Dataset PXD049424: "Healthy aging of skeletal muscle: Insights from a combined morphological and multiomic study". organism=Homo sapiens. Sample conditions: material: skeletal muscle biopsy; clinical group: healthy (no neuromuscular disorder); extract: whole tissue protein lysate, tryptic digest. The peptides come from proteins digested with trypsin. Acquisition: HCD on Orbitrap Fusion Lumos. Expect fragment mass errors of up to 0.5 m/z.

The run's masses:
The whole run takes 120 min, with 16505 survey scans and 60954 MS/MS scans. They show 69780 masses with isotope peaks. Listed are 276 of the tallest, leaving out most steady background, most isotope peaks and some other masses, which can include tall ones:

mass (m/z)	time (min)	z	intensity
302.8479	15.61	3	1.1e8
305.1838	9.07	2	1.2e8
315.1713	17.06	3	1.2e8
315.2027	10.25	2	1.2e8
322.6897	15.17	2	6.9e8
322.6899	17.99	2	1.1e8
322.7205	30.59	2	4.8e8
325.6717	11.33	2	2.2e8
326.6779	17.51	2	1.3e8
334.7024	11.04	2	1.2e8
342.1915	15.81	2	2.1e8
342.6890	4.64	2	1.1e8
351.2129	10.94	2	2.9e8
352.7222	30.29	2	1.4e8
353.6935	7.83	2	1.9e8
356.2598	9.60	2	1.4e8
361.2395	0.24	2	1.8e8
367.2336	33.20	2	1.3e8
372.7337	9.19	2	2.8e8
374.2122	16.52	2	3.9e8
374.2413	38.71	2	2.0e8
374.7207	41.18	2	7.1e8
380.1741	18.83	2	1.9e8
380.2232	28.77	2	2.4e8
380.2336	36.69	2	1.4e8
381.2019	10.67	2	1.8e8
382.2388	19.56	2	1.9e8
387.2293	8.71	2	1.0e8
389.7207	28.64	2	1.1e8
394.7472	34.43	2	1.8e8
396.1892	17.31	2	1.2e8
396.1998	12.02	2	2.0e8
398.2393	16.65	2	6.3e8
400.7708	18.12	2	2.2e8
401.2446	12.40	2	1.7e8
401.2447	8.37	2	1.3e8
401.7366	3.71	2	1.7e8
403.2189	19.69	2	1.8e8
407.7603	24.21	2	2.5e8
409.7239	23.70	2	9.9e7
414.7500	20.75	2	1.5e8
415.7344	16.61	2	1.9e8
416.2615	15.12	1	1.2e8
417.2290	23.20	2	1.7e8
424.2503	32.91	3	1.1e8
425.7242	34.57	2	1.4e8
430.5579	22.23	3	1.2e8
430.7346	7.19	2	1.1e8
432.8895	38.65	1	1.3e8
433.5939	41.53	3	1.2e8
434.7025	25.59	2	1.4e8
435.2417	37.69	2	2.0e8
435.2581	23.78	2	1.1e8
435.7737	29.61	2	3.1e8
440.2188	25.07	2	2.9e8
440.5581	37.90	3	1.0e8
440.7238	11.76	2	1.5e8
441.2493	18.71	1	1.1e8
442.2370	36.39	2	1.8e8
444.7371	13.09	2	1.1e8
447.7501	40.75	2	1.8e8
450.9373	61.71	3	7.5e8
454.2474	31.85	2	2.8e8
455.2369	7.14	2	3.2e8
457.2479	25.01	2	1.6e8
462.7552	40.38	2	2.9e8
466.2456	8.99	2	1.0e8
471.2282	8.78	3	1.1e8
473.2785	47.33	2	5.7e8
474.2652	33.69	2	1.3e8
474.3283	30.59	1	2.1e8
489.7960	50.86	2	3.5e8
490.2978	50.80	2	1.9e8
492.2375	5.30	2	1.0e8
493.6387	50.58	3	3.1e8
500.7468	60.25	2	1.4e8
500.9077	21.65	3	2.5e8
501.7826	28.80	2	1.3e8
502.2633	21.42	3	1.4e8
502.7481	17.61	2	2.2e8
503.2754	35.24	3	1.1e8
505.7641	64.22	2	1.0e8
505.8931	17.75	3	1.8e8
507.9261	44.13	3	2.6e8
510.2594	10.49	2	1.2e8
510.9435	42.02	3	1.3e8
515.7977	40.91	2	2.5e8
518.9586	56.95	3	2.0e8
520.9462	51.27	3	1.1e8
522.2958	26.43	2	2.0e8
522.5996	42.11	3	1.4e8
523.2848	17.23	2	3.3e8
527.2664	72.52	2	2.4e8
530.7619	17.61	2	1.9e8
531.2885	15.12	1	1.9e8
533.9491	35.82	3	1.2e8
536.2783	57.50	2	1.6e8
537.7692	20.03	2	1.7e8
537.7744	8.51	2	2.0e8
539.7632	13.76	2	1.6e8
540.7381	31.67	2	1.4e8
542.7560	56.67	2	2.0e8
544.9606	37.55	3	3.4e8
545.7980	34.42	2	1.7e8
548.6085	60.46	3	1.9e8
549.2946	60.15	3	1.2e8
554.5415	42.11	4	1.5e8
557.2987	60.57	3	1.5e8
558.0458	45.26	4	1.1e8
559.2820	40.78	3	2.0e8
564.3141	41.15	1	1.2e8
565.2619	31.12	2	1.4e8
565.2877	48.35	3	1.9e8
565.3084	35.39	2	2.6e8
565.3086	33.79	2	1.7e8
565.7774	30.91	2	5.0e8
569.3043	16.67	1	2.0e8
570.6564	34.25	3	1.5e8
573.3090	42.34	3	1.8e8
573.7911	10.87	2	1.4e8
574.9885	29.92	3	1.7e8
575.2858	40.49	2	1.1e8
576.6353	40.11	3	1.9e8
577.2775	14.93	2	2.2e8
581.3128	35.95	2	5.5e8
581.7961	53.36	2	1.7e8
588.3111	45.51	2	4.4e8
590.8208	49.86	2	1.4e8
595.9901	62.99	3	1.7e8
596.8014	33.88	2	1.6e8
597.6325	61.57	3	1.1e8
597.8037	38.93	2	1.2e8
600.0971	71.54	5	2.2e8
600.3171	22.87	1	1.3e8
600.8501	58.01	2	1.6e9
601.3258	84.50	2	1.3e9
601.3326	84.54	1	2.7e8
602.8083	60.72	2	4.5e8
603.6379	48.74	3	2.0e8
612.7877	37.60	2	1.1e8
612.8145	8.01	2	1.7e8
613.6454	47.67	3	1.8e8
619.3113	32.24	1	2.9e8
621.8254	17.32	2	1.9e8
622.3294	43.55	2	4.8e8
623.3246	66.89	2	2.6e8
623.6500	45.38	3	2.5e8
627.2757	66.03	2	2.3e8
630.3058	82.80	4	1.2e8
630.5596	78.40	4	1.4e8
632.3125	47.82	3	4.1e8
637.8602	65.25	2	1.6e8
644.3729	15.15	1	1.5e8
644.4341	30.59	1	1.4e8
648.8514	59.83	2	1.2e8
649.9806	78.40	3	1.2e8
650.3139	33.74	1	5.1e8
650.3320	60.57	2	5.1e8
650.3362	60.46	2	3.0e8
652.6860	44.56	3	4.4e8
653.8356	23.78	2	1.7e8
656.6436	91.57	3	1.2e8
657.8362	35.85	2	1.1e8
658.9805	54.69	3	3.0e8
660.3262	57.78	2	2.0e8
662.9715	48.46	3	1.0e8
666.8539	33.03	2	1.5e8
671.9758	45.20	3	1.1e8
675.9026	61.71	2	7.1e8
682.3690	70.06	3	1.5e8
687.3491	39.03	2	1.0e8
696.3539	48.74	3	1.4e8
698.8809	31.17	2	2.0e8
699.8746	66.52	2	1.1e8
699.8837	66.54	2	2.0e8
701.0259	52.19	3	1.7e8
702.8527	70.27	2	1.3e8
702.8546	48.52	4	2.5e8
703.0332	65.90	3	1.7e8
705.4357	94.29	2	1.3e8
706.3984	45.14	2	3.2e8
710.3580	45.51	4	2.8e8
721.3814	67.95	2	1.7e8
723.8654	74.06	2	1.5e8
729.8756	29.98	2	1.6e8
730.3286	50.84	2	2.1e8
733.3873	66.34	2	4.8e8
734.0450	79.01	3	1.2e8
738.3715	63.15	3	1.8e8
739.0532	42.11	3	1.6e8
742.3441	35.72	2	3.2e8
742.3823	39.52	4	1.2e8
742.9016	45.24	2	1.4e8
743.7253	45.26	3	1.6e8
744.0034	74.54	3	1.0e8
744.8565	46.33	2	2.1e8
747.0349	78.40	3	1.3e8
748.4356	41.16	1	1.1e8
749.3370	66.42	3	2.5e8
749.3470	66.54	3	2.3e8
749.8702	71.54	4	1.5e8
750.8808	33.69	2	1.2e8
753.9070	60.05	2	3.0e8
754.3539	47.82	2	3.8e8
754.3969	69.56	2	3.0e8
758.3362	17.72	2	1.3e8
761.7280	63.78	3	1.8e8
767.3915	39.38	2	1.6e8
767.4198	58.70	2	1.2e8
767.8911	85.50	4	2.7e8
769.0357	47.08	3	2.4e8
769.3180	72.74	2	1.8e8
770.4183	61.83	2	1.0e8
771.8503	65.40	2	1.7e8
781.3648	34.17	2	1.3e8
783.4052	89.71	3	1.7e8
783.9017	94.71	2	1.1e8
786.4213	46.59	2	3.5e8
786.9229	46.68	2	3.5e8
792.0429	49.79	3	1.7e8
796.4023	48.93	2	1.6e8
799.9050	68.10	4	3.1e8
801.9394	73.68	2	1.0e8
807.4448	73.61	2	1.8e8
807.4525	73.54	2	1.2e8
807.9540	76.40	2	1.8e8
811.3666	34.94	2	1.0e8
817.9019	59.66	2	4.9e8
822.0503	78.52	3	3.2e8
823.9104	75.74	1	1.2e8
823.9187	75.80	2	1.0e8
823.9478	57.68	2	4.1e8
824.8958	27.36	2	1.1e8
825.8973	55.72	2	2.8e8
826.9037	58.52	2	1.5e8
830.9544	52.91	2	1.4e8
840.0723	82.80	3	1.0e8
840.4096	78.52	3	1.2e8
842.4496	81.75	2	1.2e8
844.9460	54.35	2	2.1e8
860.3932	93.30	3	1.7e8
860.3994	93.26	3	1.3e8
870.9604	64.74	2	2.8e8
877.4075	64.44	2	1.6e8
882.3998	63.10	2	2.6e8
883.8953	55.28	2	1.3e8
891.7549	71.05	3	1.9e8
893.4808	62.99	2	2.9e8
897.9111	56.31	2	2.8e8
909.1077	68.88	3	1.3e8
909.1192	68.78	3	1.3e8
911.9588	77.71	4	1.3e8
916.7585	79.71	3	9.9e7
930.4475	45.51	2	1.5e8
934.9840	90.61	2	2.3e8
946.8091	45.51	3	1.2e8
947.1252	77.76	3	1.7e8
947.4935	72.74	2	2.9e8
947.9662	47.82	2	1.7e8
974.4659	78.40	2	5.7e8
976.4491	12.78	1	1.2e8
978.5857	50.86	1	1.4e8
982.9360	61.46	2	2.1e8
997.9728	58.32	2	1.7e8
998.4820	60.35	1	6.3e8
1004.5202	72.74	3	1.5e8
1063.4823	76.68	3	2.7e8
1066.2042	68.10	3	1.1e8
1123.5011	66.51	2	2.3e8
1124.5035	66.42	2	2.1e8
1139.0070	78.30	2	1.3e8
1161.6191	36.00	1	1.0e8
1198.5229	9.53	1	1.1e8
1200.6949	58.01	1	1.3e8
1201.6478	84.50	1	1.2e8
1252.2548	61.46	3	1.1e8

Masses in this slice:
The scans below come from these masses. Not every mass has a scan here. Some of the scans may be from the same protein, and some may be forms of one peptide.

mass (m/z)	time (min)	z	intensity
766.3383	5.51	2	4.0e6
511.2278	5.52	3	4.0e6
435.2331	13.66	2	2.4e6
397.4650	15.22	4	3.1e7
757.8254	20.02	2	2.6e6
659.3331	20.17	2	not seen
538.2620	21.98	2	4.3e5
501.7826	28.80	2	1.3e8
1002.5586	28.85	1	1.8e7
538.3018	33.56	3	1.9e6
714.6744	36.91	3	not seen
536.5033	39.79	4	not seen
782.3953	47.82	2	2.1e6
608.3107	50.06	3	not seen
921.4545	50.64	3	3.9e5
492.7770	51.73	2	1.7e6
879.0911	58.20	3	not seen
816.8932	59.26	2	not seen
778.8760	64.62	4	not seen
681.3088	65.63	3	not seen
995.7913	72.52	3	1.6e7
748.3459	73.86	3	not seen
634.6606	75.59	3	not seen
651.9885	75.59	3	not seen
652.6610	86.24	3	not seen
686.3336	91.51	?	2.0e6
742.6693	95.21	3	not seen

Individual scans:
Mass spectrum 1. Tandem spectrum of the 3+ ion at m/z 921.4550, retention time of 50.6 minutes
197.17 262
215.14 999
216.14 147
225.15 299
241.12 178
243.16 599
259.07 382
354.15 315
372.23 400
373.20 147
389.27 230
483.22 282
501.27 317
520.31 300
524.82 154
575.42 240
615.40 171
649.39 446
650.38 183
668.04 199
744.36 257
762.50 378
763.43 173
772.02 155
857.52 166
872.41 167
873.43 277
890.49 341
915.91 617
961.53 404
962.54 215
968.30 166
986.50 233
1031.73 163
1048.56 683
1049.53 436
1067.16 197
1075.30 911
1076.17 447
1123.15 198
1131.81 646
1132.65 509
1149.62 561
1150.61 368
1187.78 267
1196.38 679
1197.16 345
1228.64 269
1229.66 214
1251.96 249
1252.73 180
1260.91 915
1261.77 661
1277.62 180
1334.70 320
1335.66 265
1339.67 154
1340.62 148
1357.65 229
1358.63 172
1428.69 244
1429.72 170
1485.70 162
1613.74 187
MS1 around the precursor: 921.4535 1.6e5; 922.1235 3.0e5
Peak annotations:
- a2, 215.14
- b2-H2O, 225.15
- b2, 243.16
- b3-H2O, 354.15
- b3, 372.23
- y3, 389.27
- b4-H2O, 483.22
- b4, 501.27
- y4, 520.31
- y9 2+, 524.82
- y10 2+, 575.42
- y5, 649.39
- y5 M+1, 650.38
- y13 2+, 668.04
- y6-H2O, 744.36
- y6, 762.50
- y6 M+1, 763.43
- b14 2+, 772.02
- y7-NH3, 873.43
- y7, 890.49
- y8, 961.53
- y8 M+1, 962.54
- b8, 986.50
- y19 2+, 1031.73
- y9, 1048.56
- y9 M+1, 1049.53
- y20 2+, 1075.30
- y21 2+, 1131.81
- y10, 1149.62
- y10 M+1, 1150.61
- b22 2+, 1187.78
- y22 2+, 1196.38
- b10, 1228.64
- b10 M+1, 1229.66
- y23 2+, 1260.91
- y12, 1277.62
- y13, 1334.70
- y13 M+1, 1335.66
- b11-H2O, 1339.67
- b11, 1357.65
- b11 M+1, 1358.63
- b12, 1428.69
- b12 M+1, 1429.72
- b13, 1485.70
- b15, 1613.74
Interpretation: ELEEISERLEEAGGATSAQIEMNKK
Conf.: 99%

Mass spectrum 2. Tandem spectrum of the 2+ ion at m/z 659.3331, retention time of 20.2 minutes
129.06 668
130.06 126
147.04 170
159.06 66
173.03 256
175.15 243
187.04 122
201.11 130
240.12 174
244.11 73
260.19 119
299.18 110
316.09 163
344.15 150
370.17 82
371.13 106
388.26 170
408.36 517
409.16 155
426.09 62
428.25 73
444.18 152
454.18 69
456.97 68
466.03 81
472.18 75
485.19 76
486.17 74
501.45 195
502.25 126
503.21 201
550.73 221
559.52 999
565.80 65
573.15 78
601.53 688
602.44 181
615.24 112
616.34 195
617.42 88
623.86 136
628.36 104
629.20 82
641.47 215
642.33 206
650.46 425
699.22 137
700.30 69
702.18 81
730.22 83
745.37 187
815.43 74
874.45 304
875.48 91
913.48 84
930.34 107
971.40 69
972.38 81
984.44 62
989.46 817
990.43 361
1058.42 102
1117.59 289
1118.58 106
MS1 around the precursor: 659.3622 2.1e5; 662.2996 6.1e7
Peak annotations:
- y1-H2O, 129.06
- y1, 147.04
- a2, 173.03
- b2, 201.11
- y2, 260.19
- y3-H2O, 370.17
- y3, 388.26
- b7 2+, 408.36
- b4-H2O, 426.09
- b4, 444.18
- y4-H2O, 485.19
- y4, 503.21
- y9 2+, 559.52
- b5, 573.15
- y5, 616.34
- y5 M+1, 617.42
- y10 2+, 623.86
- prec-H2O 2+, 650.46
- b6, 702.18
- y6, 745.37
- b7, 815.43
- y7, 874.45
- y7 M+1, 875.48
- b8, 930.34
- y8-H2O, 971.40
- y8-NH3, 972.38
- y8, 989.46
- y8 M+1, 990.43
- b9, 1058.42
- y9, 1117.59
- y9 M+1, 1118.58
Interpretation: AEKDEEIDQLK
Conf.: 50%
Other candidates: AEKDEELDQLK (50%)
These differ only by I and L, which have the same mass.

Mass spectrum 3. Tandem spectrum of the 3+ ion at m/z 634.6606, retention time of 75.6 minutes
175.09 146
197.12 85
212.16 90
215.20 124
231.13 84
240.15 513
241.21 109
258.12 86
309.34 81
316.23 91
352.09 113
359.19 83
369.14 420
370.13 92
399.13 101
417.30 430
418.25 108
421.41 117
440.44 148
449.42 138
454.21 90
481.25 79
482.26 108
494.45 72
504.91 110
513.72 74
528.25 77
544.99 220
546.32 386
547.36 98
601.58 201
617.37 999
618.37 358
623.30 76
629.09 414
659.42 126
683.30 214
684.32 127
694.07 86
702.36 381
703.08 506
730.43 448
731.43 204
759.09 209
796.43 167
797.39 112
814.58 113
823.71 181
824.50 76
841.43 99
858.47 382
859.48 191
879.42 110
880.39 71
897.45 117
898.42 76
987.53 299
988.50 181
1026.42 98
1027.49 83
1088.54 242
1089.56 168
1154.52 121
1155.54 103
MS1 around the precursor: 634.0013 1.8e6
Peak annotations:
- y1, 175.09
- b2-NH3, 240.15
- y6 2+, 309.34
- b3-NH3, 369.14
- b3-NH3 M+1, 370.13
- y4, 417.30
- y4 M+1, 418.25
- b8-H2O 2+, 449.42
- b4-H2O, 481.25
- b4-NH3, 482.26
- y9 2+, 494.45
- b9-H2O 2+, 513.72
- y5-H2O, 528.25
- y10 2+, 544.99
- y5, 546.32
- y5 M+1, 547.36
- y11 2+, 601.58
- y6, 617.37
- y6 M+1, 618.37
- b6-H2O, 683.30
- y13 2+, 702.36
- y7, 730.43
- y7 M+1, 731.43
- y14 2+, 759.09
- b7-H2O, 796.43
- y15-H2O 2+ or b7, 814.58
- y15 2+, 823.71
- y8-NH3, 841.43
- y8, 858.47
- y8 M+1, 859.48
- b8-H2O, 897.45
- y9, 987.53
- y9 M+1, 988.50
- y10, 1088.54
- y10 M+1, 1089.56
- b10-H2O, 1154.52
- b10-H2O M+1, 1155.54
Interpretation: QQEISDLTEQIAEGGKR
Conf.: 99%

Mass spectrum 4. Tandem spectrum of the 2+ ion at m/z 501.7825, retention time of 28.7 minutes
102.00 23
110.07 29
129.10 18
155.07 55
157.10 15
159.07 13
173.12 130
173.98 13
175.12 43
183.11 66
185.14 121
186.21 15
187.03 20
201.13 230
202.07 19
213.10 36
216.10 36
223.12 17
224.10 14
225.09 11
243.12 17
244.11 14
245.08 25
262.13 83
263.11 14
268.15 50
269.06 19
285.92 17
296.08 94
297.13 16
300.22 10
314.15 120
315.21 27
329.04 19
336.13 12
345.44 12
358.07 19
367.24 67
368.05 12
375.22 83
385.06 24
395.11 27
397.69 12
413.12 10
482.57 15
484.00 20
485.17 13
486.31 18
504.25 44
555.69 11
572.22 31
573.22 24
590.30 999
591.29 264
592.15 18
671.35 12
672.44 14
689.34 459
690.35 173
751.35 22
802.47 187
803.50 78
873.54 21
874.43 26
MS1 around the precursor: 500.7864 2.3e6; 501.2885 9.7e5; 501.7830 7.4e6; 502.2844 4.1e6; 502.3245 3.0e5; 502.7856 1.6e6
Peak annotations:
- a1, 102.00
- a2, 173.12
- y1, 175.12
- b2-H2O, 183.11
- b2, 201.13
- y2-NH3, 245.08
- y2, 262.13
- b3-H2O, 296.08
- b3, 314.15
- y3, 375.22
- y5-H2O, 572.22
- y5, 590.30
- y5 M+1, 591.29
- y6, 689.34
- y6 M+1, 690.35
- y7, 802.47
- y7 M+1, 803.50
- y8, 873.54
Interpretation: EALVSQLSR
Conf.: 99%

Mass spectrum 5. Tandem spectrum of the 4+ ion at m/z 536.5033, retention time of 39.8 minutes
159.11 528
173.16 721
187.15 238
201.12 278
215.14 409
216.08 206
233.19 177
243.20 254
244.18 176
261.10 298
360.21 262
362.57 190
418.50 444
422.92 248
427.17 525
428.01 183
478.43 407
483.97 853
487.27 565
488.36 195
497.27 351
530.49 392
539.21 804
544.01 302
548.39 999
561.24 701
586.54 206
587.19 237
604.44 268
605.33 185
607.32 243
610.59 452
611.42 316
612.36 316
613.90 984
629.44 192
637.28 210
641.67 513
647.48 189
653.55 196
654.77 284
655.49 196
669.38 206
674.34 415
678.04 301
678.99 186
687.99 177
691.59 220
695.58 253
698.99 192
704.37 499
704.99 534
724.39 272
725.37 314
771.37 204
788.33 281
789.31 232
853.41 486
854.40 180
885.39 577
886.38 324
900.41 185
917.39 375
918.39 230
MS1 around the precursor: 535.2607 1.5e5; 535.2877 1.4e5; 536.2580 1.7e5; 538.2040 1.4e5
Peak annotations:
- y3, 360.21
- y4, 497.27
- y9 2+, 548.39
- b5, 561.24
- y10 2+, 613.90
- b6, 674.34
- y6, 724.39
- b7-NH3, 771.37
- b7, 788.33
- y7, 853.41
- y7 M+1, 854.40
- b8-NH3, 900.41
- b8, 917.39
- b8 M+1, 918.39
Interpretation: KMEGDLNEMEIQ[Deamidated]LNHANR
Conf.: 75%
Other candidates: KMEGDLNEMEIQLN[Deamidated]HANR (20%)
The doubt is over which residue is modified.

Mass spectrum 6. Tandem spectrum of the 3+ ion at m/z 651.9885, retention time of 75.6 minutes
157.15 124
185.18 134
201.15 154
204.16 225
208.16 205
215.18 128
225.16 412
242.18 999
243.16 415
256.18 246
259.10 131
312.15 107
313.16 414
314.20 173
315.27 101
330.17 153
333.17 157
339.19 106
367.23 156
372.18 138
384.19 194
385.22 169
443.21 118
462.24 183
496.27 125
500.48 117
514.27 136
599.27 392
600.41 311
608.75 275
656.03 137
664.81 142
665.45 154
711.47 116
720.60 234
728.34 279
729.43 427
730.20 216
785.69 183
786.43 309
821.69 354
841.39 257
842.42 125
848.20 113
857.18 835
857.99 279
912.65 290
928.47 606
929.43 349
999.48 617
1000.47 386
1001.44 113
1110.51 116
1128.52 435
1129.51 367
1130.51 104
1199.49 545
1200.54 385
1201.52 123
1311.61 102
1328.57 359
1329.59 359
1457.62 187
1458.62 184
Peak annotations:
- b3 2+, 157.15
- y2, 204.16
- b2-NH3, 225.16
- b2, 242.18
- b3, 313.16
- y3, 333.17
- b4-NH3, 367.23
- b4, 384.19
- y4, 462.24
- y9 2+, 500.48
- y5, 599.27
- y12-H2O 2+, 656.03
- y12 2+, 664.81
- y6, 728.34
- y13 2+, 729.43
- y14 2+, 785.69
- y15 2+, 821.69
- y7, 841.39
- y7 M+1, 842.42
- y16 2+, 857.18
- y8, 928.47
- y8 M+1, 929.43
- y9, 999.48
- y9 M+1, 1000.47
- y10-H2O, 1110.51
- y10, 1128.52
- y10 M+1, 1129.51
- y11, 1199.49
- y11 M+1, 1200.54
- y12-NH3, 1311.61
- y12, 1328.57
- y12 M+1, 1329.59
- y13, 1457.62
- y13 M+1, 1458.62
Interpretation: LQAALEEAEASLEHEEGK
Conf.: 50%
Other candidates: IQAALEEAEASLEHEEGK (50%)
These differ only by I and L, which have the same mass.

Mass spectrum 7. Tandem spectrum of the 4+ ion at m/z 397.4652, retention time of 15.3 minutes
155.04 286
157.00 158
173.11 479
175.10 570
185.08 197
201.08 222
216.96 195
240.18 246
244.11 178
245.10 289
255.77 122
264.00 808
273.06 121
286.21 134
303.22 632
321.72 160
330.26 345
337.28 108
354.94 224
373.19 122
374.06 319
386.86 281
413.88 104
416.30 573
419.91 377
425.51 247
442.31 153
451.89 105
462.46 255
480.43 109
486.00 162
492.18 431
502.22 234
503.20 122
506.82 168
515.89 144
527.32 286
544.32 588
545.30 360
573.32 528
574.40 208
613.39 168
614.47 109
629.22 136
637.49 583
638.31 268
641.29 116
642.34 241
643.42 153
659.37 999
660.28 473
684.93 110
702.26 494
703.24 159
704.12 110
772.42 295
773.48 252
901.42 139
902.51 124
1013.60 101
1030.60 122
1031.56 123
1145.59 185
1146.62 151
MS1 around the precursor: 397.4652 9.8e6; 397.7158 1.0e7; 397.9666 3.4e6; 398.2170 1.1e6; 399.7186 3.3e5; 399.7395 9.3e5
Peak annotations:
- y1, 175.10
- b2, 185.08
- a3 or y2-NH3, 286.21
- y2, 303.22
- y5 2+, 330.26
- y6 2+, 386.86
- y3, 416.30
- y10 3+, 425.51
- b4 or y7-H2O 2+, 442.31
- y12 3+, 492.18
- y8 2+, 515.89
- y4-NH3, 527.32
- y4, 544.32
- y9 2+, 573.32
- y10 2+, 637.49
- y5-NH3, 642.34
- y5, 659.37
- y5 M+1, 660.28
- y11 2+, 702.26
- y6, 772.42
- y7, 901.42
- y8, 1030.60
- y9, 1145.59
- y9 M+1, 1146.62
Interpretation: IAEKDEEIDQLKR
Conf.: 50%
Other candidates: IAEKDEELDQLKR (50%)
These differ only by I and L, which have the same mass.

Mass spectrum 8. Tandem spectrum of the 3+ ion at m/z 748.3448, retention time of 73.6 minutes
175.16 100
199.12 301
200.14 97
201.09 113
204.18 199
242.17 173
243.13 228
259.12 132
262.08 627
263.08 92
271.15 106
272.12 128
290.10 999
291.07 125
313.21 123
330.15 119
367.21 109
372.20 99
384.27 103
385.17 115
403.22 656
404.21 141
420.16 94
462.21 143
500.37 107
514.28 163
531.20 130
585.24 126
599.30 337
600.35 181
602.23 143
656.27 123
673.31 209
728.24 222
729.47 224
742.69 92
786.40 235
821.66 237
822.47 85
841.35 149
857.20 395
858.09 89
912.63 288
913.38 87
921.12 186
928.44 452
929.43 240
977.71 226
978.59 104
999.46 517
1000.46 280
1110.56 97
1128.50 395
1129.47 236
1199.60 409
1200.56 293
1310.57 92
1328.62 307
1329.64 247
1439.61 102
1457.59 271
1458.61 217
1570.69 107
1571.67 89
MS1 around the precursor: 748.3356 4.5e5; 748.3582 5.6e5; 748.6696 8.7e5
Peak annotations:
- y2, 204.18
- a2, 262.08
- b2-H2O, 272.12
- b2, 290.10
- b3-H2O, 385.17
- b3, 403.22
- b3 M+1, 404.21
- y4, 462.21
- y9 2+, 500.37
- b4, 531.20
- b5-NH3, 585.24
- y5, 599.30
- b5, 602.23
- b6, 673.31
- y6, 728.24
- y13 2+, 729.47
- prec-H2O 3+, 742.69
- b7, 786.40
- y15 2+, 821.66
- y7, 841.35
- y16 2+, 857.20
- y17 2+, 921.12
- y8, 928.44
- y8 M+1, 929.43
- y18 2+, 977.71
- y9, 999.46
- y9 M+1, 1000.46
- y10-H2O, 1110.56
- y10, 1128.50
- y10 M+1, 1129.47
- y11, 1199.60
- y11 M+1, 1200.56
- y12-H2O, 1310.57
- y12, 1328.62
- y12 M+1, 1329.64
- y13-H2O, 1439.61
- y13, 1457.59
- y13 M+1, 1458.61
- y14, 1570.69
- y14 M+1, 1571.67
Interpretation: C[Carbamidomethyl]ELQAALEEAEASLEHEEGK
Conf.: 50%
Other candidates: C[Carbamidomethyl]EIQAALEEAEASLEHEEGK (50%)
These differ only by I and L, which have the same mass.

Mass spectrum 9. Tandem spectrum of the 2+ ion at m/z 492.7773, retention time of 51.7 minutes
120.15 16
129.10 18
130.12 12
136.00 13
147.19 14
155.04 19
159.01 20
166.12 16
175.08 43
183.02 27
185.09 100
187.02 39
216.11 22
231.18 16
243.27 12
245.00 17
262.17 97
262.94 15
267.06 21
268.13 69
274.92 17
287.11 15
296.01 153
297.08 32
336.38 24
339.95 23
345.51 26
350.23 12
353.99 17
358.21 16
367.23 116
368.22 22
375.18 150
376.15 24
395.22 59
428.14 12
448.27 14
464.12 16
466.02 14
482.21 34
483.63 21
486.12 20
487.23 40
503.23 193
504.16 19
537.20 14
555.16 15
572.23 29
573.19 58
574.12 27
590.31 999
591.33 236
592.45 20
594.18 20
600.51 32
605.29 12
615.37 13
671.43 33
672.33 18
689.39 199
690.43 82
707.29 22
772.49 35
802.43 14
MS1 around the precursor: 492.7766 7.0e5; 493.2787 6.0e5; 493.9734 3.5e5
Compared with scan 4, this peptide measures about 18.01 Da lighter. Recurring here: that scan's y1, y2, y3, y5 and y6. Moved by the same mass: that scan's b2 to 183.02.
Peak annotations:
- y1, 175.08
- b2, 183.02
- y2, 262.17
- a3, 268.13
- b3 or y5 2+, 296.01
- a4, 367.23
- y3, 375.18
- y3 M+1, 376.15
- b4, 395.22
- b5, 482.21
- y4, 503.23
- y4 M+1, 504.16
- y5-H2O, 572.23
- y5-NH3, 573.19
- y5-NH3 M+1, 574.12
- y5, 590.31
- y5 M+1, 591.33
- y6-H2O, 671.43
- y6, 689.39
- y6 M+1, 690.43
Interpretation: E[Dehydrated]ALVSQLSR
Conf.: 80%

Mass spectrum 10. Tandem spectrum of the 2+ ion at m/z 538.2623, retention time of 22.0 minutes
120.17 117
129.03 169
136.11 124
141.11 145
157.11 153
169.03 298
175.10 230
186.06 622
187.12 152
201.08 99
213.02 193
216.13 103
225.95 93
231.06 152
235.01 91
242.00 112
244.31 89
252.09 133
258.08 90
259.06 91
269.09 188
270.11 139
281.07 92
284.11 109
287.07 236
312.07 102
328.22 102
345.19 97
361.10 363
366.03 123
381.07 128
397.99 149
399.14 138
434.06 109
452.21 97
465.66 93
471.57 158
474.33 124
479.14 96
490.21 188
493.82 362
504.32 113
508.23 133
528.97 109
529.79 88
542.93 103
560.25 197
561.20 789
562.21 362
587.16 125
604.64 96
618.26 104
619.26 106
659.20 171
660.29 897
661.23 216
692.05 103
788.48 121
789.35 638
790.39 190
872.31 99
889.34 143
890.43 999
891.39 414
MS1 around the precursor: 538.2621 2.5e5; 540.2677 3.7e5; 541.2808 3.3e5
Peak annotations:
- y1-H2O, 157.11
- b2-NH3, 169.03
- y1, 175.10
- b2, 186.06
- a3, 259.06
- b3-H2O, 269.09
- y4 2+, 281.07
- b3, 287.07
- y2, 361.10
- y3, 490.21
- y8-H2O 2+, 493.82
- y4, 561.20
- y4 M+1, 562.21
- y5, 660.29
- y5 M+1, 661.23
- y6, 789.35
- y6 M+1, 790.39
- y7, 890.43
- y7 M+1, 891.39
Interpretation: ANTEVAQ[Deamidated]WR
Conf.: 98%

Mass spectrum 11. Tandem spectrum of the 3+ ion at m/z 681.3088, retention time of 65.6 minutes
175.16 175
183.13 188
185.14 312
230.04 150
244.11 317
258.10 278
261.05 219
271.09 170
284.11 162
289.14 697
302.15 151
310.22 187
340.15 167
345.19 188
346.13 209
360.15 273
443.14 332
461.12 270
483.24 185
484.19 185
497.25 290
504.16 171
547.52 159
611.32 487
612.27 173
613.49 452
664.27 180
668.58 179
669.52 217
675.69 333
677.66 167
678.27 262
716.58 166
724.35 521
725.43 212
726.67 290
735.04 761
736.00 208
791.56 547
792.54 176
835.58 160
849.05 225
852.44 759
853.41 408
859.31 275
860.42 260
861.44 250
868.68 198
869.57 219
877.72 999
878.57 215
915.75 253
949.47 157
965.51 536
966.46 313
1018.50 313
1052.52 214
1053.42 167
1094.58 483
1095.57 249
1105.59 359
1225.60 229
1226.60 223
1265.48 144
Peak annotations:
- y1, 175.16
- a2, 261.05
- b2-H2O or y2-H2O, 271.09
- y2, 289.14
- b3, 346.13
- y3, 360.15
- b4-H2O, 443.14
- b4, 461.12
- y8 2+, 483.24
- y4, 497.25
- y5, 611.32
- y5 M+1, 612.27
- y10 2+, 613.49
- y11 2+, 678.27
- b12 2+, 716.58
- y6, 724.35
- y6 M+1, 725.43
- y12 2+, 735.04
- y13 2+, 791.56
- y14 2+, 849.05
- y7, 852.44
- y7 M+1, 853.41
- y15 2+ or b15 2+, 877.72
- y8, 965.51
- y8 M+1, 966.46
- y9, 1094.58
- y9 M+1, 1095.57
- y10, 1225.60
- y10 M+1, 1226.60
Interpretation: [Formyl]-MEGDLNEMEIQLNHANR
Conf.: 45%

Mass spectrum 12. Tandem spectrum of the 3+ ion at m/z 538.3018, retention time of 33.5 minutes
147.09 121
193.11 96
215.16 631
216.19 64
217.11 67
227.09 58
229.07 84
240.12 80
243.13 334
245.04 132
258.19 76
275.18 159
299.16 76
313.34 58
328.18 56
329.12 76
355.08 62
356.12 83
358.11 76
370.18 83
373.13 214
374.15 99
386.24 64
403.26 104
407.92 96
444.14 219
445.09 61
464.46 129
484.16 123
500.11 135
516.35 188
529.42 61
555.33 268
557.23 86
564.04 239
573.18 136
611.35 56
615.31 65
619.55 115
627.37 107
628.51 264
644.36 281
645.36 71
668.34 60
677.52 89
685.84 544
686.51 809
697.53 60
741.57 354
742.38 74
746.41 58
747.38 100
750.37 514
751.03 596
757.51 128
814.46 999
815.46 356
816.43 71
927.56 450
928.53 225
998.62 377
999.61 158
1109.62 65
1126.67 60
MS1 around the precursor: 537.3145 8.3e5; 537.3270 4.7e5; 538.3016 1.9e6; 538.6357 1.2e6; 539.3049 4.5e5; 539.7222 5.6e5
Peak annotations:
- y1, 147.09
- a2, 215.16
- b2, 243.13
- y2-NH3, 258.19
- y2, 275.18
- b3, 358.11
- y3-NH3, 386.24
- y3, 403.26
- y7 2+, 407.92
- y8 2+, 464.46
- y9 2+, 500.11
- y4, 516.35
- y10 2+, 564.04
- b5, 615.31
- y11-H2O 2+, 619.55
- y5-NH3, 627.37
- y11 2+, 628.51
- y5, 644.36
- y5 M+1, 645.36
- b6-H2O, 668.34
- y12 2+, 685.84
- y13-H2O 2+, 741.57
- y13 2+, 750.37
- y6, 757.51
- y7, 814.46
- y7 M+1, 815.46
- y8, 927.56
- y8 M+1, 928.53
- y9, 998.62
- y9 M+1, 999.61
- y10-NH3, 1109.62
- y10, 1126.67
Interpretation: IEDEQALGIQLQKK
Conf.: 99%

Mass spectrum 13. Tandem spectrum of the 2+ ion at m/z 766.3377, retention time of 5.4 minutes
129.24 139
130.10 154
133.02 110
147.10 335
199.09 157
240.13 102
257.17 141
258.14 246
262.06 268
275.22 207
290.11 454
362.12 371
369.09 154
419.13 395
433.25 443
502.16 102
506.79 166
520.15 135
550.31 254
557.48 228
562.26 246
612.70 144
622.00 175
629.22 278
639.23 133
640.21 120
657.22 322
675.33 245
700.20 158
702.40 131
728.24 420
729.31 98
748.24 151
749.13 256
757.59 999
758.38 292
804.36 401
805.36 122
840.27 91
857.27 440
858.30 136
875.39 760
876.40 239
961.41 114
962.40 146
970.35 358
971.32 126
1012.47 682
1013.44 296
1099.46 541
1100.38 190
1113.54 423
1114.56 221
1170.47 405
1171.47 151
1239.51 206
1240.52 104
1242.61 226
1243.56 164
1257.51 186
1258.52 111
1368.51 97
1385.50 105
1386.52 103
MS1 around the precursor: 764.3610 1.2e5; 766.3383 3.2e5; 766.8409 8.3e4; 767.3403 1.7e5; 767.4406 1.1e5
Peak annotations:
- y1-NH3, 130.10
- a1, 133.02
- y1, 147.10
- y2-H2O, 257.17
- y2-NH3, 258.14
- a2, 262.06
- y2, 275.22
- b2, 290.11
- y3, 362.12
- b3, 419.13
- y4, 433.25
- b4-H2O, 502.16
- y9 2+, 506.79
- b4, 520.15
- b9 2+, 550.31
- y10 2+, 557.48
- y5, 562.26
- y11 2+, 622.00
- a5, 629.22
- b5-H2O, 639.23
- b5, 657.22
- y6, 675.33
- b6, 728.24
- b6 M+1, 729.31
- prec-H2O 2+, 757.59
- y7, 804.36
- y7 M+1, 805.36
- b7, 857.27
- b7 M+1, 858.30
- y8, 875.39
- y8 M+1, 876.40
- b8, 970.35
- b8 M+1, 971.32
- y9, 1012.47
- y9 M+1, 1013.44
- b9, 1099.46
- b9 M+1, 1100.38
- y10, 1113.54
- y10 M+1, 1114.56
- b10, 1170.47
- b10 M+1, 1171.47
- b11-H2O, 1239.51
- b11-H2O M+1, 1240.52
- y11, 1242.61
- y11 M+1, 1243.56
- b11, 1257.51
- b11 M+1, 1258.52
- b12-NH3, 1368.51
- b12, 1385.50
- b12 M+1, 1386.52
Interpretation: C[Carbamidomethyl]EETHAELEASQK
Conf.: 99%

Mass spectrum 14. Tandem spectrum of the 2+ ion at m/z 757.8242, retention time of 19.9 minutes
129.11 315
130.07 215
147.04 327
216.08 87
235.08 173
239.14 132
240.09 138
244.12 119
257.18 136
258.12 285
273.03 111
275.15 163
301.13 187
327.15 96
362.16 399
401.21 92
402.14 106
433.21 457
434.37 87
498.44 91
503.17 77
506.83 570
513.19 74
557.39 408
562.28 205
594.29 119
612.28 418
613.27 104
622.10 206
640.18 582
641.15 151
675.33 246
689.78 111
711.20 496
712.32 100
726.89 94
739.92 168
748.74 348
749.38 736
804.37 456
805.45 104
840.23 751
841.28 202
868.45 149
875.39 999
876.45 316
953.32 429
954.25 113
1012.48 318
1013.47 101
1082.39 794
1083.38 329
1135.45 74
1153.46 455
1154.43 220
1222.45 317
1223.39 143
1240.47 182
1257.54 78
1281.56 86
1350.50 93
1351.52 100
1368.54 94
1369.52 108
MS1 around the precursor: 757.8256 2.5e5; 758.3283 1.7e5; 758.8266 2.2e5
Relative to scan 13, the neutral mass is about 17.03 Da lighter. Recurring here: that scan's y4, y5, y6, y7, y8, y9, y9 2+ and y10 2+. Shifted by that mass: that scan's b2 to 273.03, b3 to 402.14, b4 to 503.17, b5 to 640.18, b6 to 711.20.
Peak annotations:
- y1-H2O, 129.11
- y1, 147.04
- y2-H2O, 257.18
- y2-NH3, 258.12
- b2, 273.03
- y2, 275.15
- y3, 362.16
- b3, 402.14
- y4, 433.21
- y4 M+1, 434.37
- b4, 503.17
- y9 2+, 506.83
- y10 2+, 557.39
- y5, 562.28
- b5-H2O or y11 2+, 622.10
- b5, 640.18
- b5 M+1, 641.15
- y6, 675.33
- b6, 711.20
- b6 M+1, 712.32
- prec-H2O 2+, 748.74
- y7, 804.37
- y7 M+1, 805.45
- b7, 840.23
- b7 M+1, 841.28
- y8, 875.39
- y8 M+1, 876.45
- b8, 953.32
- b8 M+1, 954.25
- y9, 1012.48
- y9 M+1, 1013.47
- b9, 1082.39
- b9 M+1, 1083.38
- b10-H2O, 1135.45
- b10, 1153.46
- b10 M+1, 1154.43
- b11-H2O, 1222.45
- b11-H2O M+1, 1223.39
- b11, 1240.47
- b12-H2O, 1350.50
- b12-NH3, 1351.52
- b12, 1368.54
Interpretation: C[Pyro-carbamidomethyl]EETHAELEASQK
Conf.: 70%

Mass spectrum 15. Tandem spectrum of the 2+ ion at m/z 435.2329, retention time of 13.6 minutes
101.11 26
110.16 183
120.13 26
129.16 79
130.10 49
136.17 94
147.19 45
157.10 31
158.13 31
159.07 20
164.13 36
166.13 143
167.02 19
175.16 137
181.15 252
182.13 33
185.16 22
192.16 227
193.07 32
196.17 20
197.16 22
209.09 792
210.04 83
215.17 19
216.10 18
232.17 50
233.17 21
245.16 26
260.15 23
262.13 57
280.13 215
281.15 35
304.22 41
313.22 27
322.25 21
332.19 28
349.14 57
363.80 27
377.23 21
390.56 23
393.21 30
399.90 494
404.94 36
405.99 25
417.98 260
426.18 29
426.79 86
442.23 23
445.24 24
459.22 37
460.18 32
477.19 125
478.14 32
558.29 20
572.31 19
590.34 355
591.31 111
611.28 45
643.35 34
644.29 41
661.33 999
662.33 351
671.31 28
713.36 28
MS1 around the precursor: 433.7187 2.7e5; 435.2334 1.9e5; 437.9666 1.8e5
Peak annotations:
- immonium H, 110.16
- y1-H2O, 157.10
- y1, 175.16
- a2, 181.15
- b2, 209.09
- y2-NH3, 245.16
- b3, 280.13
- y3-NH3, 332.19
- y3, 349.14
- b4, 393.21
- y7 2+, 399.90
- y4-H2O, 459.22
- y4, 477.19
- y4 M+1, 478.14
- y5-H2O, 572.31
- y5, 590.34
- y6-H2O, 643.35
- y6-NH3, 644.29
- y6, 661.33
- y6 M+1, 662.33
Interpretation: AHALQSSR
Conf.: 99%

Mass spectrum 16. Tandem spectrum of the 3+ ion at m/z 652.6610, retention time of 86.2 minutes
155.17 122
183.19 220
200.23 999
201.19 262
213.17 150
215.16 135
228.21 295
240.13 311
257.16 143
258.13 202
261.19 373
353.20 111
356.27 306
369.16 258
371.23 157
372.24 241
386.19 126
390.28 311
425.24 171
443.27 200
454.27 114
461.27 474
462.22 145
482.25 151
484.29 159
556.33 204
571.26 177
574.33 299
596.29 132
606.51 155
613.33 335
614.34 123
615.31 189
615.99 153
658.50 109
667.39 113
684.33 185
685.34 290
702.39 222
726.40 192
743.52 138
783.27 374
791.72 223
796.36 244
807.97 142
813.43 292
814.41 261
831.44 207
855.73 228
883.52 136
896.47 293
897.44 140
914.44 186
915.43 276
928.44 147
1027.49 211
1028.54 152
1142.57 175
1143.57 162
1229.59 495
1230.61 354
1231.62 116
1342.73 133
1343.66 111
Peak annotations:
- a2, 200.23
- b2, 228.21
- y3, 261.19
- b3, 356.27
- y4-H2O, 372.24
- y4, 390.28
- y5-H2O, 443.27
- y5, 461.27
- y5 M+1, 462.22
- b4, 484.29
- y6-H2O, 556.33
- y6, 574.33
- b5-NH3, 596.29
- b5, 613.33
- b5 M+1, 614.34
- y12 2+, 615.99
- y7-H2O, 667.39
- y7, 685.34
- b6, 726.40
- b7-NH3 or y8-H2O, 796.36
- b7, 813.43
- y8, 814.41
- b17-H2O 2+, 896.47
- y9, 915.43
- b8, 928.44
- b10, 1142.57
Interpretation: NLQQEISDLTEQ[Ammonia-loss]IAEGGK
Conf.: 35%

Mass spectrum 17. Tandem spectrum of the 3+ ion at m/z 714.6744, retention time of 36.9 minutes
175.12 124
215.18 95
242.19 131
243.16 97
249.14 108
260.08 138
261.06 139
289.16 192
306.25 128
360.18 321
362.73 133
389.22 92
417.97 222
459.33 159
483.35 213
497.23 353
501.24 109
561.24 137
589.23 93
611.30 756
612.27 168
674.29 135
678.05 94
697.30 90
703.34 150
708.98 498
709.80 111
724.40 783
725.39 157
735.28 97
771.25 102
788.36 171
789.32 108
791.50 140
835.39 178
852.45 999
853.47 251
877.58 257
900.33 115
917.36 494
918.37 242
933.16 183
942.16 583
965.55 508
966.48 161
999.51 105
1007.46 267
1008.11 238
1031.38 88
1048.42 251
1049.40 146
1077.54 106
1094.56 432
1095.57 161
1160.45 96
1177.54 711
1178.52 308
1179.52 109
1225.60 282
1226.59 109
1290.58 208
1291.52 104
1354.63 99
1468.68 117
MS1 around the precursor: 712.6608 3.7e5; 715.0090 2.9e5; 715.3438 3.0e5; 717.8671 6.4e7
Peak annotations:
- y1, 175.12
- b2-H2O, 242.19
- y4 2+, 249.14
- b2, 260.08
- y2, 289.16
- y5 2+, 306.25
- y3, 360.18
- y6 2+, 362.73
- b3, 389.22
- b8 2+, 459.33
- y8 2+, 483.35
- y4, 497.23
- b5, 561.24
- b10 2+, 589.23
- y5, 611.30
- y5 M+1, 612.27
- b6, 674.29
- y11 2+, 678.05
- prec-H2O 3+, 708.98
- y6, 724.40
- y6 M+1, 725.39
- y12 2+, 735.28
- b7-NH3, 771.25
- b7, 788.36
- b7 M+1, 789.32
- y13 2+, 791.50
- y7-NH3, 835.39
- y7, 852.45
- y7 M+1, 853.47
- y15 2+, 877.58
- b8-NH3, 900.33
- b8, 917.36
- b8 M+1, 918.37
- y16 2+, 942.16
- y8, 965.55
- y8 M+1, 966.48
- y17 2+, 1007.46
- b9-NH3, 1031.38
- b9, 1048.42
- b9 M+1, 1049.40
- y9-NH3, 1077.54
- y9, 1094.56
- y9 M+1, 1095.57
- b10-NH3, 1160.45
- b10, 1177.54
- b10 M+1, 1178.52
- y10, 1225.60
- y10 M+1, 1226.59
- b11, 1290.58
- b11 M+1, 1291.52
- y11, 1354.63
- y12, 1468.68
Interpretation: KMEGDLNEMEIQLNHANR
Conf.: 99%

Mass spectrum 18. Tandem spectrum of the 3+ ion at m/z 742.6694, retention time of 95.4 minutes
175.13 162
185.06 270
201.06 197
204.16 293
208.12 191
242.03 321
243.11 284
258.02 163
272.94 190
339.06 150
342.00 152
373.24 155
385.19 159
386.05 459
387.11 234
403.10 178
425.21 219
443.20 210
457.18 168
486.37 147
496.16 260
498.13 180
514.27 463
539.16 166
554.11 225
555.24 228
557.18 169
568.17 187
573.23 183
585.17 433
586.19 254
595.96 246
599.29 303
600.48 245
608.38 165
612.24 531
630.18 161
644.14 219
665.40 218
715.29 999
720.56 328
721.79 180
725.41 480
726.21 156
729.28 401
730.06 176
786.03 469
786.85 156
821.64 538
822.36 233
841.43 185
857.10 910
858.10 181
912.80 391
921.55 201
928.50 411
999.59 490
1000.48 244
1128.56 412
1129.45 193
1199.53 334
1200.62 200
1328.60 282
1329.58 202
Peak annotations:
- y2, 204.16
- b3-H2O, 385.19
- b3, 403.10
- b4-H2O, 496.16
- b4, 514.27
- b5-NH3, 568.17
- b5, 585.17
- y5, 599.29
- y13 2+, 729.28
- y14 2+, 786.03
- y15 2+, 821.64
- y7, 841.43
- y16 2+, 857.10
- y17 2+, 912.80
- y8, 928.50
- y9, 999.59
- y9 M+1, 1000.48
- y10, 1128.56
- y10 M+1, 1129.45
- y11, 1199.53
- y11 M+1, 1200.62
- y12, 1328.60
- y12 M+1, 1329.58
Interpretation: C[Carbamidomethyl]ELQ[Ammonia-loss]AALEEAEASLEHEEGK
Conf.: 35%
Other candidates: C[Carbamidomethyl]EIQ[Ammonia-loss]AALEEAEASLEHEEGK (35%)
These differ only by I and L, which have the same mass.

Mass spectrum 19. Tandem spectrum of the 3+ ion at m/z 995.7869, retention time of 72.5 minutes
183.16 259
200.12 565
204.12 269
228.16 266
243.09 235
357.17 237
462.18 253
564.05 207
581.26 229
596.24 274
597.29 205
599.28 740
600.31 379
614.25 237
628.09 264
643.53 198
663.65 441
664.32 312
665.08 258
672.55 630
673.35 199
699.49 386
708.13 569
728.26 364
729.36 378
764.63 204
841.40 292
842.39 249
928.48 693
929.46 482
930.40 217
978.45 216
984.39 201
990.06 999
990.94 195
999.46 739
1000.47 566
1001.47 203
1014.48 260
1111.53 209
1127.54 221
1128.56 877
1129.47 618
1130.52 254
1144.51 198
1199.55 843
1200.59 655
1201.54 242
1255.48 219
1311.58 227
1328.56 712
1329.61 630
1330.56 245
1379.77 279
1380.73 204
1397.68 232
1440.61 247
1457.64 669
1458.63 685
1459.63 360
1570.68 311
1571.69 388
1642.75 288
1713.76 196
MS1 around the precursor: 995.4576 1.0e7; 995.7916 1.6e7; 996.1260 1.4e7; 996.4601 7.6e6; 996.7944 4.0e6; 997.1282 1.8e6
Peak annotations:
- a2, 200.12
- y2, 204.12
- b2, 228.16
- b4 2+, 243.09
- b3, 357.17
- y4, 462.18
- y5-H2O, 581.26
- b5-H2O, 596.24
- y5, 599.28
- y5 M+1, 600.31
- b5, 614.25
- y6, 728.26
- y13 2+, 729.36
- y7, 841.40
- y8, 928.48
- y18 2+, 978.45
- prec-H2O 3+, 990.06
- y9, 999.46
- y9 M+1, 1000.47
- b8-NH3, 1014.48
- y10-NH3, 1111.53
- b9-NH3, 1127.54
- y10, 1128.56
- y10 M+1, 1129.47
- b9, 1144.51
- y11, 1199.55
- y11 M+1, 1200.59
- b10-H2O, 1255.48
- y12-NH3, 1311.58
- y12, 1328.56
- y12 M+1, 1329.61
- y24 2+, 1379.77
- b12-H2O, 1397.68
- y13-NH3, 1440.61
- y13, 1457.64
- y13 M+1, 1458.63
- y14, 1570.68
Interpretation: QVEQEKC[Carbamidomethyl]ELQ[Deamidated]AALEEAEASLEHEEGK
Conf.: 35%
Other candidates: QVEQEKC[Carbamidomethyl]EIQ[Deamidated]AALEEAEASLEHEEGK (35%); QVEQEKC[Carbamidomethyl]ELQAALEEAEASLEHEEGK as its M+1 isotope (5%)

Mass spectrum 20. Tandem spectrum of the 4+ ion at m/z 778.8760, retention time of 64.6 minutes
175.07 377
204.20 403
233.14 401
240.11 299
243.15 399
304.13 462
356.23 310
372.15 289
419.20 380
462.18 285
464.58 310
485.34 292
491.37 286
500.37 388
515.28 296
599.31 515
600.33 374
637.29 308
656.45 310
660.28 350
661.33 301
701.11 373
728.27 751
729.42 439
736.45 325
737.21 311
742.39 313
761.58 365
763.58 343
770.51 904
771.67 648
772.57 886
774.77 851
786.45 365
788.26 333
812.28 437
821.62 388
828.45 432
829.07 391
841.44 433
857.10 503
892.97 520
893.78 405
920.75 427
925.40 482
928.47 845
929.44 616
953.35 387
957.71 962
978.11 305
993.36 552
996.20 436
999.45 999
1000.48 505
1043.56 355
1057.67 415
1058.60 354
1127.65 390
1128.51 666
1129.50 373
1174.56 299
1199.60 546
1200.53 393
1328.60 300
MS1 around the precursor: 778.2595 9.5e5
Peak annotations:
- y2, 204.20
- b2-NH3, 240.11
- b4 2+, 243.15
- b3, 356.23
- b6 2+, 372.15
- y4, 462.18
- b4, 485.34
- y9-H2O 2+ or b12 3+, 491.37
- b13 3+, 515.28
- y5, 599.31
- b11 2+, 701.11
- y6, 728.27
- b12 2+, 736.45
- b6, 742.39
- y15 2+, 821.62
- b14 2+, 828.45
- y7, 841.44
- y16 2+, 857.10
- b15 2+, 892.97
- y8, 928.47
- y8 M+1, 929.44
- b16 2+, 957.71
- b17 2+, 993.36
- y9, 999.45
- y9 M+1, 1000.48
- b18 2+, 1057.67
- y10, 1128.51
- y10 M+1, 1129.50
- y11, 1199.60
- y11 M+1, 1200.53
- y12, 1328.60
Interpretation: KQVEQEKC[Carbamidomethyl]ELQAALEEAEASLEHEEGK
Conf.: 50%
Other candidates: KQVEQEKC[Carbamidomethyl]EIQAALEEAEASLEHEEGK (50%)
These differ only by I and L, which have the same mass.

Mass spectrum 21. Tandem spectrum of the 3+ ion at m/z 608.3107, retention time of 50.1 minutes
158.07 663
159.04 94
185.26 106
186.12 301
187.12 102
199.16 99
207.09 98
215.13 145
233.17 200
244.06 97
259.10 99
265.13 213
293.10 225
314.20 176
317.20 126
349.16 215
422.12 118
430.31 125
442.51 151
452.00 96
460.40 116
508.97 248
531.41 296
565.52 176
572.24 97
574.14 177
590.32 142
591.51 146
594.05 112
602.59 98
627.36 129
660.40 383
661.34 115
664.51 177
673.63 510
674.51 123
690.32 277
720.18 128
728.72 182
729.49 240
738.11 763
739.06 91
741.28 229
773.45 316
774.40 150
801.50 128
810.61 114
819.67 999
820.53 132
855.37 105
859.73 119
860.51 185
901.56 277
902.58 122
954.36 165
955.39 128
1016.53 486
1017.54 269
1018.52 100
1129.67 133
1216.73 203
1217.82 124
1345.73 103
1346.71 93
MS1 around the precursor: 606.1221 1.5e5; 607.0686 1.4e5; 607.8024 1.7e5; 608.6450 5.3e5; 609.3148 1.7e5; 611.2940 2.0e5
Peak annotations:
- a2, 158.07
- b2, 186.12
- y2, 317.20
- b3, 349.16
- y3, 430.31
- y8 2+, 508.97
- y4, 531.41
- y9 2+, 565.52
- prec-H2O 3+, 602.59
- y5, 660.40
- y5 M+1, 661.34
- y11-H2O 2+, 664.51
- y11 2+, 673.63
- y12 2+, 738.11
- y6, 773.45
- y6 M+1, 774.40
- y13-H2O 2+, 810.61
- y13 2+, 819.67
- y7, 901.56
- y7 M+1, 902.58
- y8, 1016.53
- y8 M+1, 1017.54
- y9, 1129.67
- y10, 1216.73
- y10 M+1, 1217.82
- y11, 1345.73
- y11 M+1, 1346.71
Interpretation: NAYEESLDQLETLK[Methyl]R
Conf.: 60%
Other candidates: NAYEESLDQLETLKR[Methyl] (25%)
The doubt is over which residue is modified.

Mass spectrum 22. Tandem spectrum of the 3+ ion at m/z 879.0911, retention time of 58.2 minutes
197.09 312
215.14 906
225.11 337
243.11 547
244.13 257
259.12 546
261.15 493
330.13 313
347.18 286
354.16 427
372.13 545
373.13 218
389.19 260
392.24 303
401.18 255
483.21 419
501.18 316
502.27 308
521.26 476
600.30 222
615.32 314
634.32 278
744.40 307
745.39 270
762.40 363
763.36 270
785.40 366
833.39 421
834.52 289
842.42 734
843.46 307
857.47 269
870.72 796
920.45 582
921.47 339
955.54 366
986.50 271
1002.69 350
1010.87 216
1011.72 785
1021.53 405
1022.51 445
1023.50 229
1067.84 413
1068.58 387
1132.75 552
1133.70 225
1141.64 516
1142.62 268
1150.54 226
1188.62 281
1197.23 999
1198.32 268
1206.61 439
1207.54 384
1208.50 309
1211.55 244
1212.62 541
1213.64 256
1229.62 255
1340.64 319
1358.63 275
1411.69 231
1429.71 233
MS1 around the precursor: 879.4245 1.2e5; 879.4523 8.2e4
Peak annotations: nothing assigned
Interpretation: unassigned

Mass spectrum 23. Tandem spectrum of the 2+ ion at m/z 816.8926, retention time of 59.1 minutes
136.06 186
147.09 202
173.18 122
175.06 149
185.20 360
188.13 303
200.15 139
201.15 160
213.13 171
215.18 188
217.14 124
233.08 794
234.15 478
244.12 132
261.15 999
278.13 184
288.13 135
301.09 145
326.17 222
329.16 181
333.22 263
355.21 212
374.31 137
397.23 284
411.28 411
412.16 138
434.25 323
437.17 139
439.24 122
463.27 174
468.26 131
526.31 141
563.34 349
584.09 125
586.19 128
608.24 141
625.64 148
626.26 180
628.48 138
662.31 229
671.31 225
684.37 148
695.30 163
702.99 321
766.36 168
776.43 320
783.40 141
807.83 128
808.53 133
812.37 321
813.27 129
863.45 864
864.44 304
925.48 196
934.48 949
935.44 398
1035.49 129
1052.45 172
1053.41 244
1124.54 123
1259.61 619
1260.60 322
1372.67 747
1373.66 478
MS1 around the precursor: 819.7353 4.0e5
Peak annotations:
- y1, 147.09
- y2-NH3, 217.14
- a2, 233.08
- y2, 234.15
- b2, 261.15
- y3, 333.22
- b3, 374.31
- y4, 434.25
- y5, 563.34
- b5, 586.19
- y6, 662.31
- a6, 671.31
- y7, 776.43
- prec-H2O 2+, 807.83
- y8, 863.45
- y8 M+1, 864.44
- y9, 934.48
- y9 M+1, 935.44
- b10-H2O, 1052.45
- b10-NH3, 1053.41
- y12, 1259.61
- y12 M+1, 1260.60
- y13, 1372.67
- y13 M+1, 1373.66
Interpretation: MEID[Dehydrated]DLASNVETVSK
Conf.: 45%
Other candidates: MEIDD[Dehydrated]LASNVETVSK (45%)
The doubt is over which residue is modified.

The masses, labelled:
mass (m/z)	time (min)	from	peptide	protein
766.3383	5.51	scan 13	C[Carbamidomethyl]EETHAELEASQK	MYH2 (or a close relative)
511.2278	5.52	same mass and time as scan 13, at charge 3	C[Carbamidomethyl]EETHAELEASQK	MYH2 (or a close relative)
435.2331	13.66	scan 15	AHALQSSR	MYH2 (or a close relative)
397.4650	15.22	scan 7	IAEKDEEIDQLKR (I or L uncertain)	MYH2 (or a close relative)
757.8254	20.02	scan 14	C[Pyro-carbamidomethyl]EETHAELEASQK (uncertain)	MYH2 (or a close relative), if the peptide is right
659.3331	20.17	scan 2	AEKDEEIDQLK (I or L uncertain)	MYH2 (or a close relative)
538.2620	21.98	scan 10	ANTEVAQ[Deamidated]WR	MYH2
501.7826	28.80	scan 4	EALVSQLSR	MYH2
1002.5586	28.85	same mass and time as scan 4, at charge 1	EALVSQLSR	MYH2
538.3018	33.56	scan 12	IEDEQALGIQLQKK	MYH2
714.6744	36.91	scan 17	KMEGDLNEMEIQLNHANR	MYH2 (or a close relative)
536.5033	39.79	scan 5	KMEGDLNEMEIQ[Deamidated]LNHANR (site uncertain)	MYH2 (or a close relative)
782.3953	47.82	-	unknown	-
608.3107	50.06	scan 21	NAYEESLDQLETLK[Methyl]R (site uncertain)	MYH2 (or a close relative)
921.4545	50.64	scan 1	ELEEISERLEEAGGATSAQIEMNKK	MYH2 (or a close relative)
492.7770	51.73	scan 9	E[Dehydrated]ALVSQLSR (uncertain)	MYH2, if the peptide is right
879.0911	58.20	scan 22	unknown	-
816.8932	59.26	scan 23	MEID[Dehydrated]DLASNVETVSK (site uncertain)	MYH2
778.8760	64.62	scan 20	KQVEQEKC[Carbamidomethyl]ELQAALEEAEASLEHEEGK (I or L uncertain)	MYH2 (or a close relative)
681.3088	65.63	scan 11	[Formyl]-MEGDLNEMEIQLNHANR (only a guess)	MYH2 (or a close relative), if the peptide is right
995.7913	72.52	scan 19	QVEQEKC[Carbamidomethyl]ELQ[Deamidated]AALEEAEASLEHEEGK (only a guess)	MYH2 (or a close relative), if the peptide is right
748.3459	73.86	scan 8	C[Carbamidomethyl]ELQAALEEAEASLEHEEGK (I or L uncertain)	MYH2 (or a close relative)
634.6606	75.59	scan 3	QQEISDLTEQIAEGGKR	MYH2 (or a close relative)
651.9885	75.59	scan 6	LQAALEEAEASLEHEEGK (I or L uncertain)	MYH2 (or a close relative)
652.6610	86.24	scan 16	NLQQEISDLTEQ[Ammonia-loss]IAEGGK (only a guess)	MYH2 (or a close relative), if the peptide is right
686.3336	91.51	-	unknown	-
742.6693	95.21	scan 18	C[Carbamidomethyl]ELQ[Ammonia-loss]AALEEAEASLEHEEGK (only a guess)	MYH2 (or a close relative), if the peptide is right

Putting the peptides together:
- Scans 1, 2, 3, 4, 5, 6, 7, 8, 10, 12, 13, 15, 17, 20, 21 and 23: 15 peptides of Myosin-2 (MYH2, Q9UKX2). These scans cover residues 1100-1113, 1148-1172, 1232-1246, 1301-1309, 1336-1343, 1370-1378, 1466-1478, 1492-1506, 1512-1528, 1537-1563, 1582-1594 and 1623-1640 of its 1941 residues. 11 of the peptides could also come from a close relative. Scans 9, 11, 14, 16, 18 and 19 may belong here too.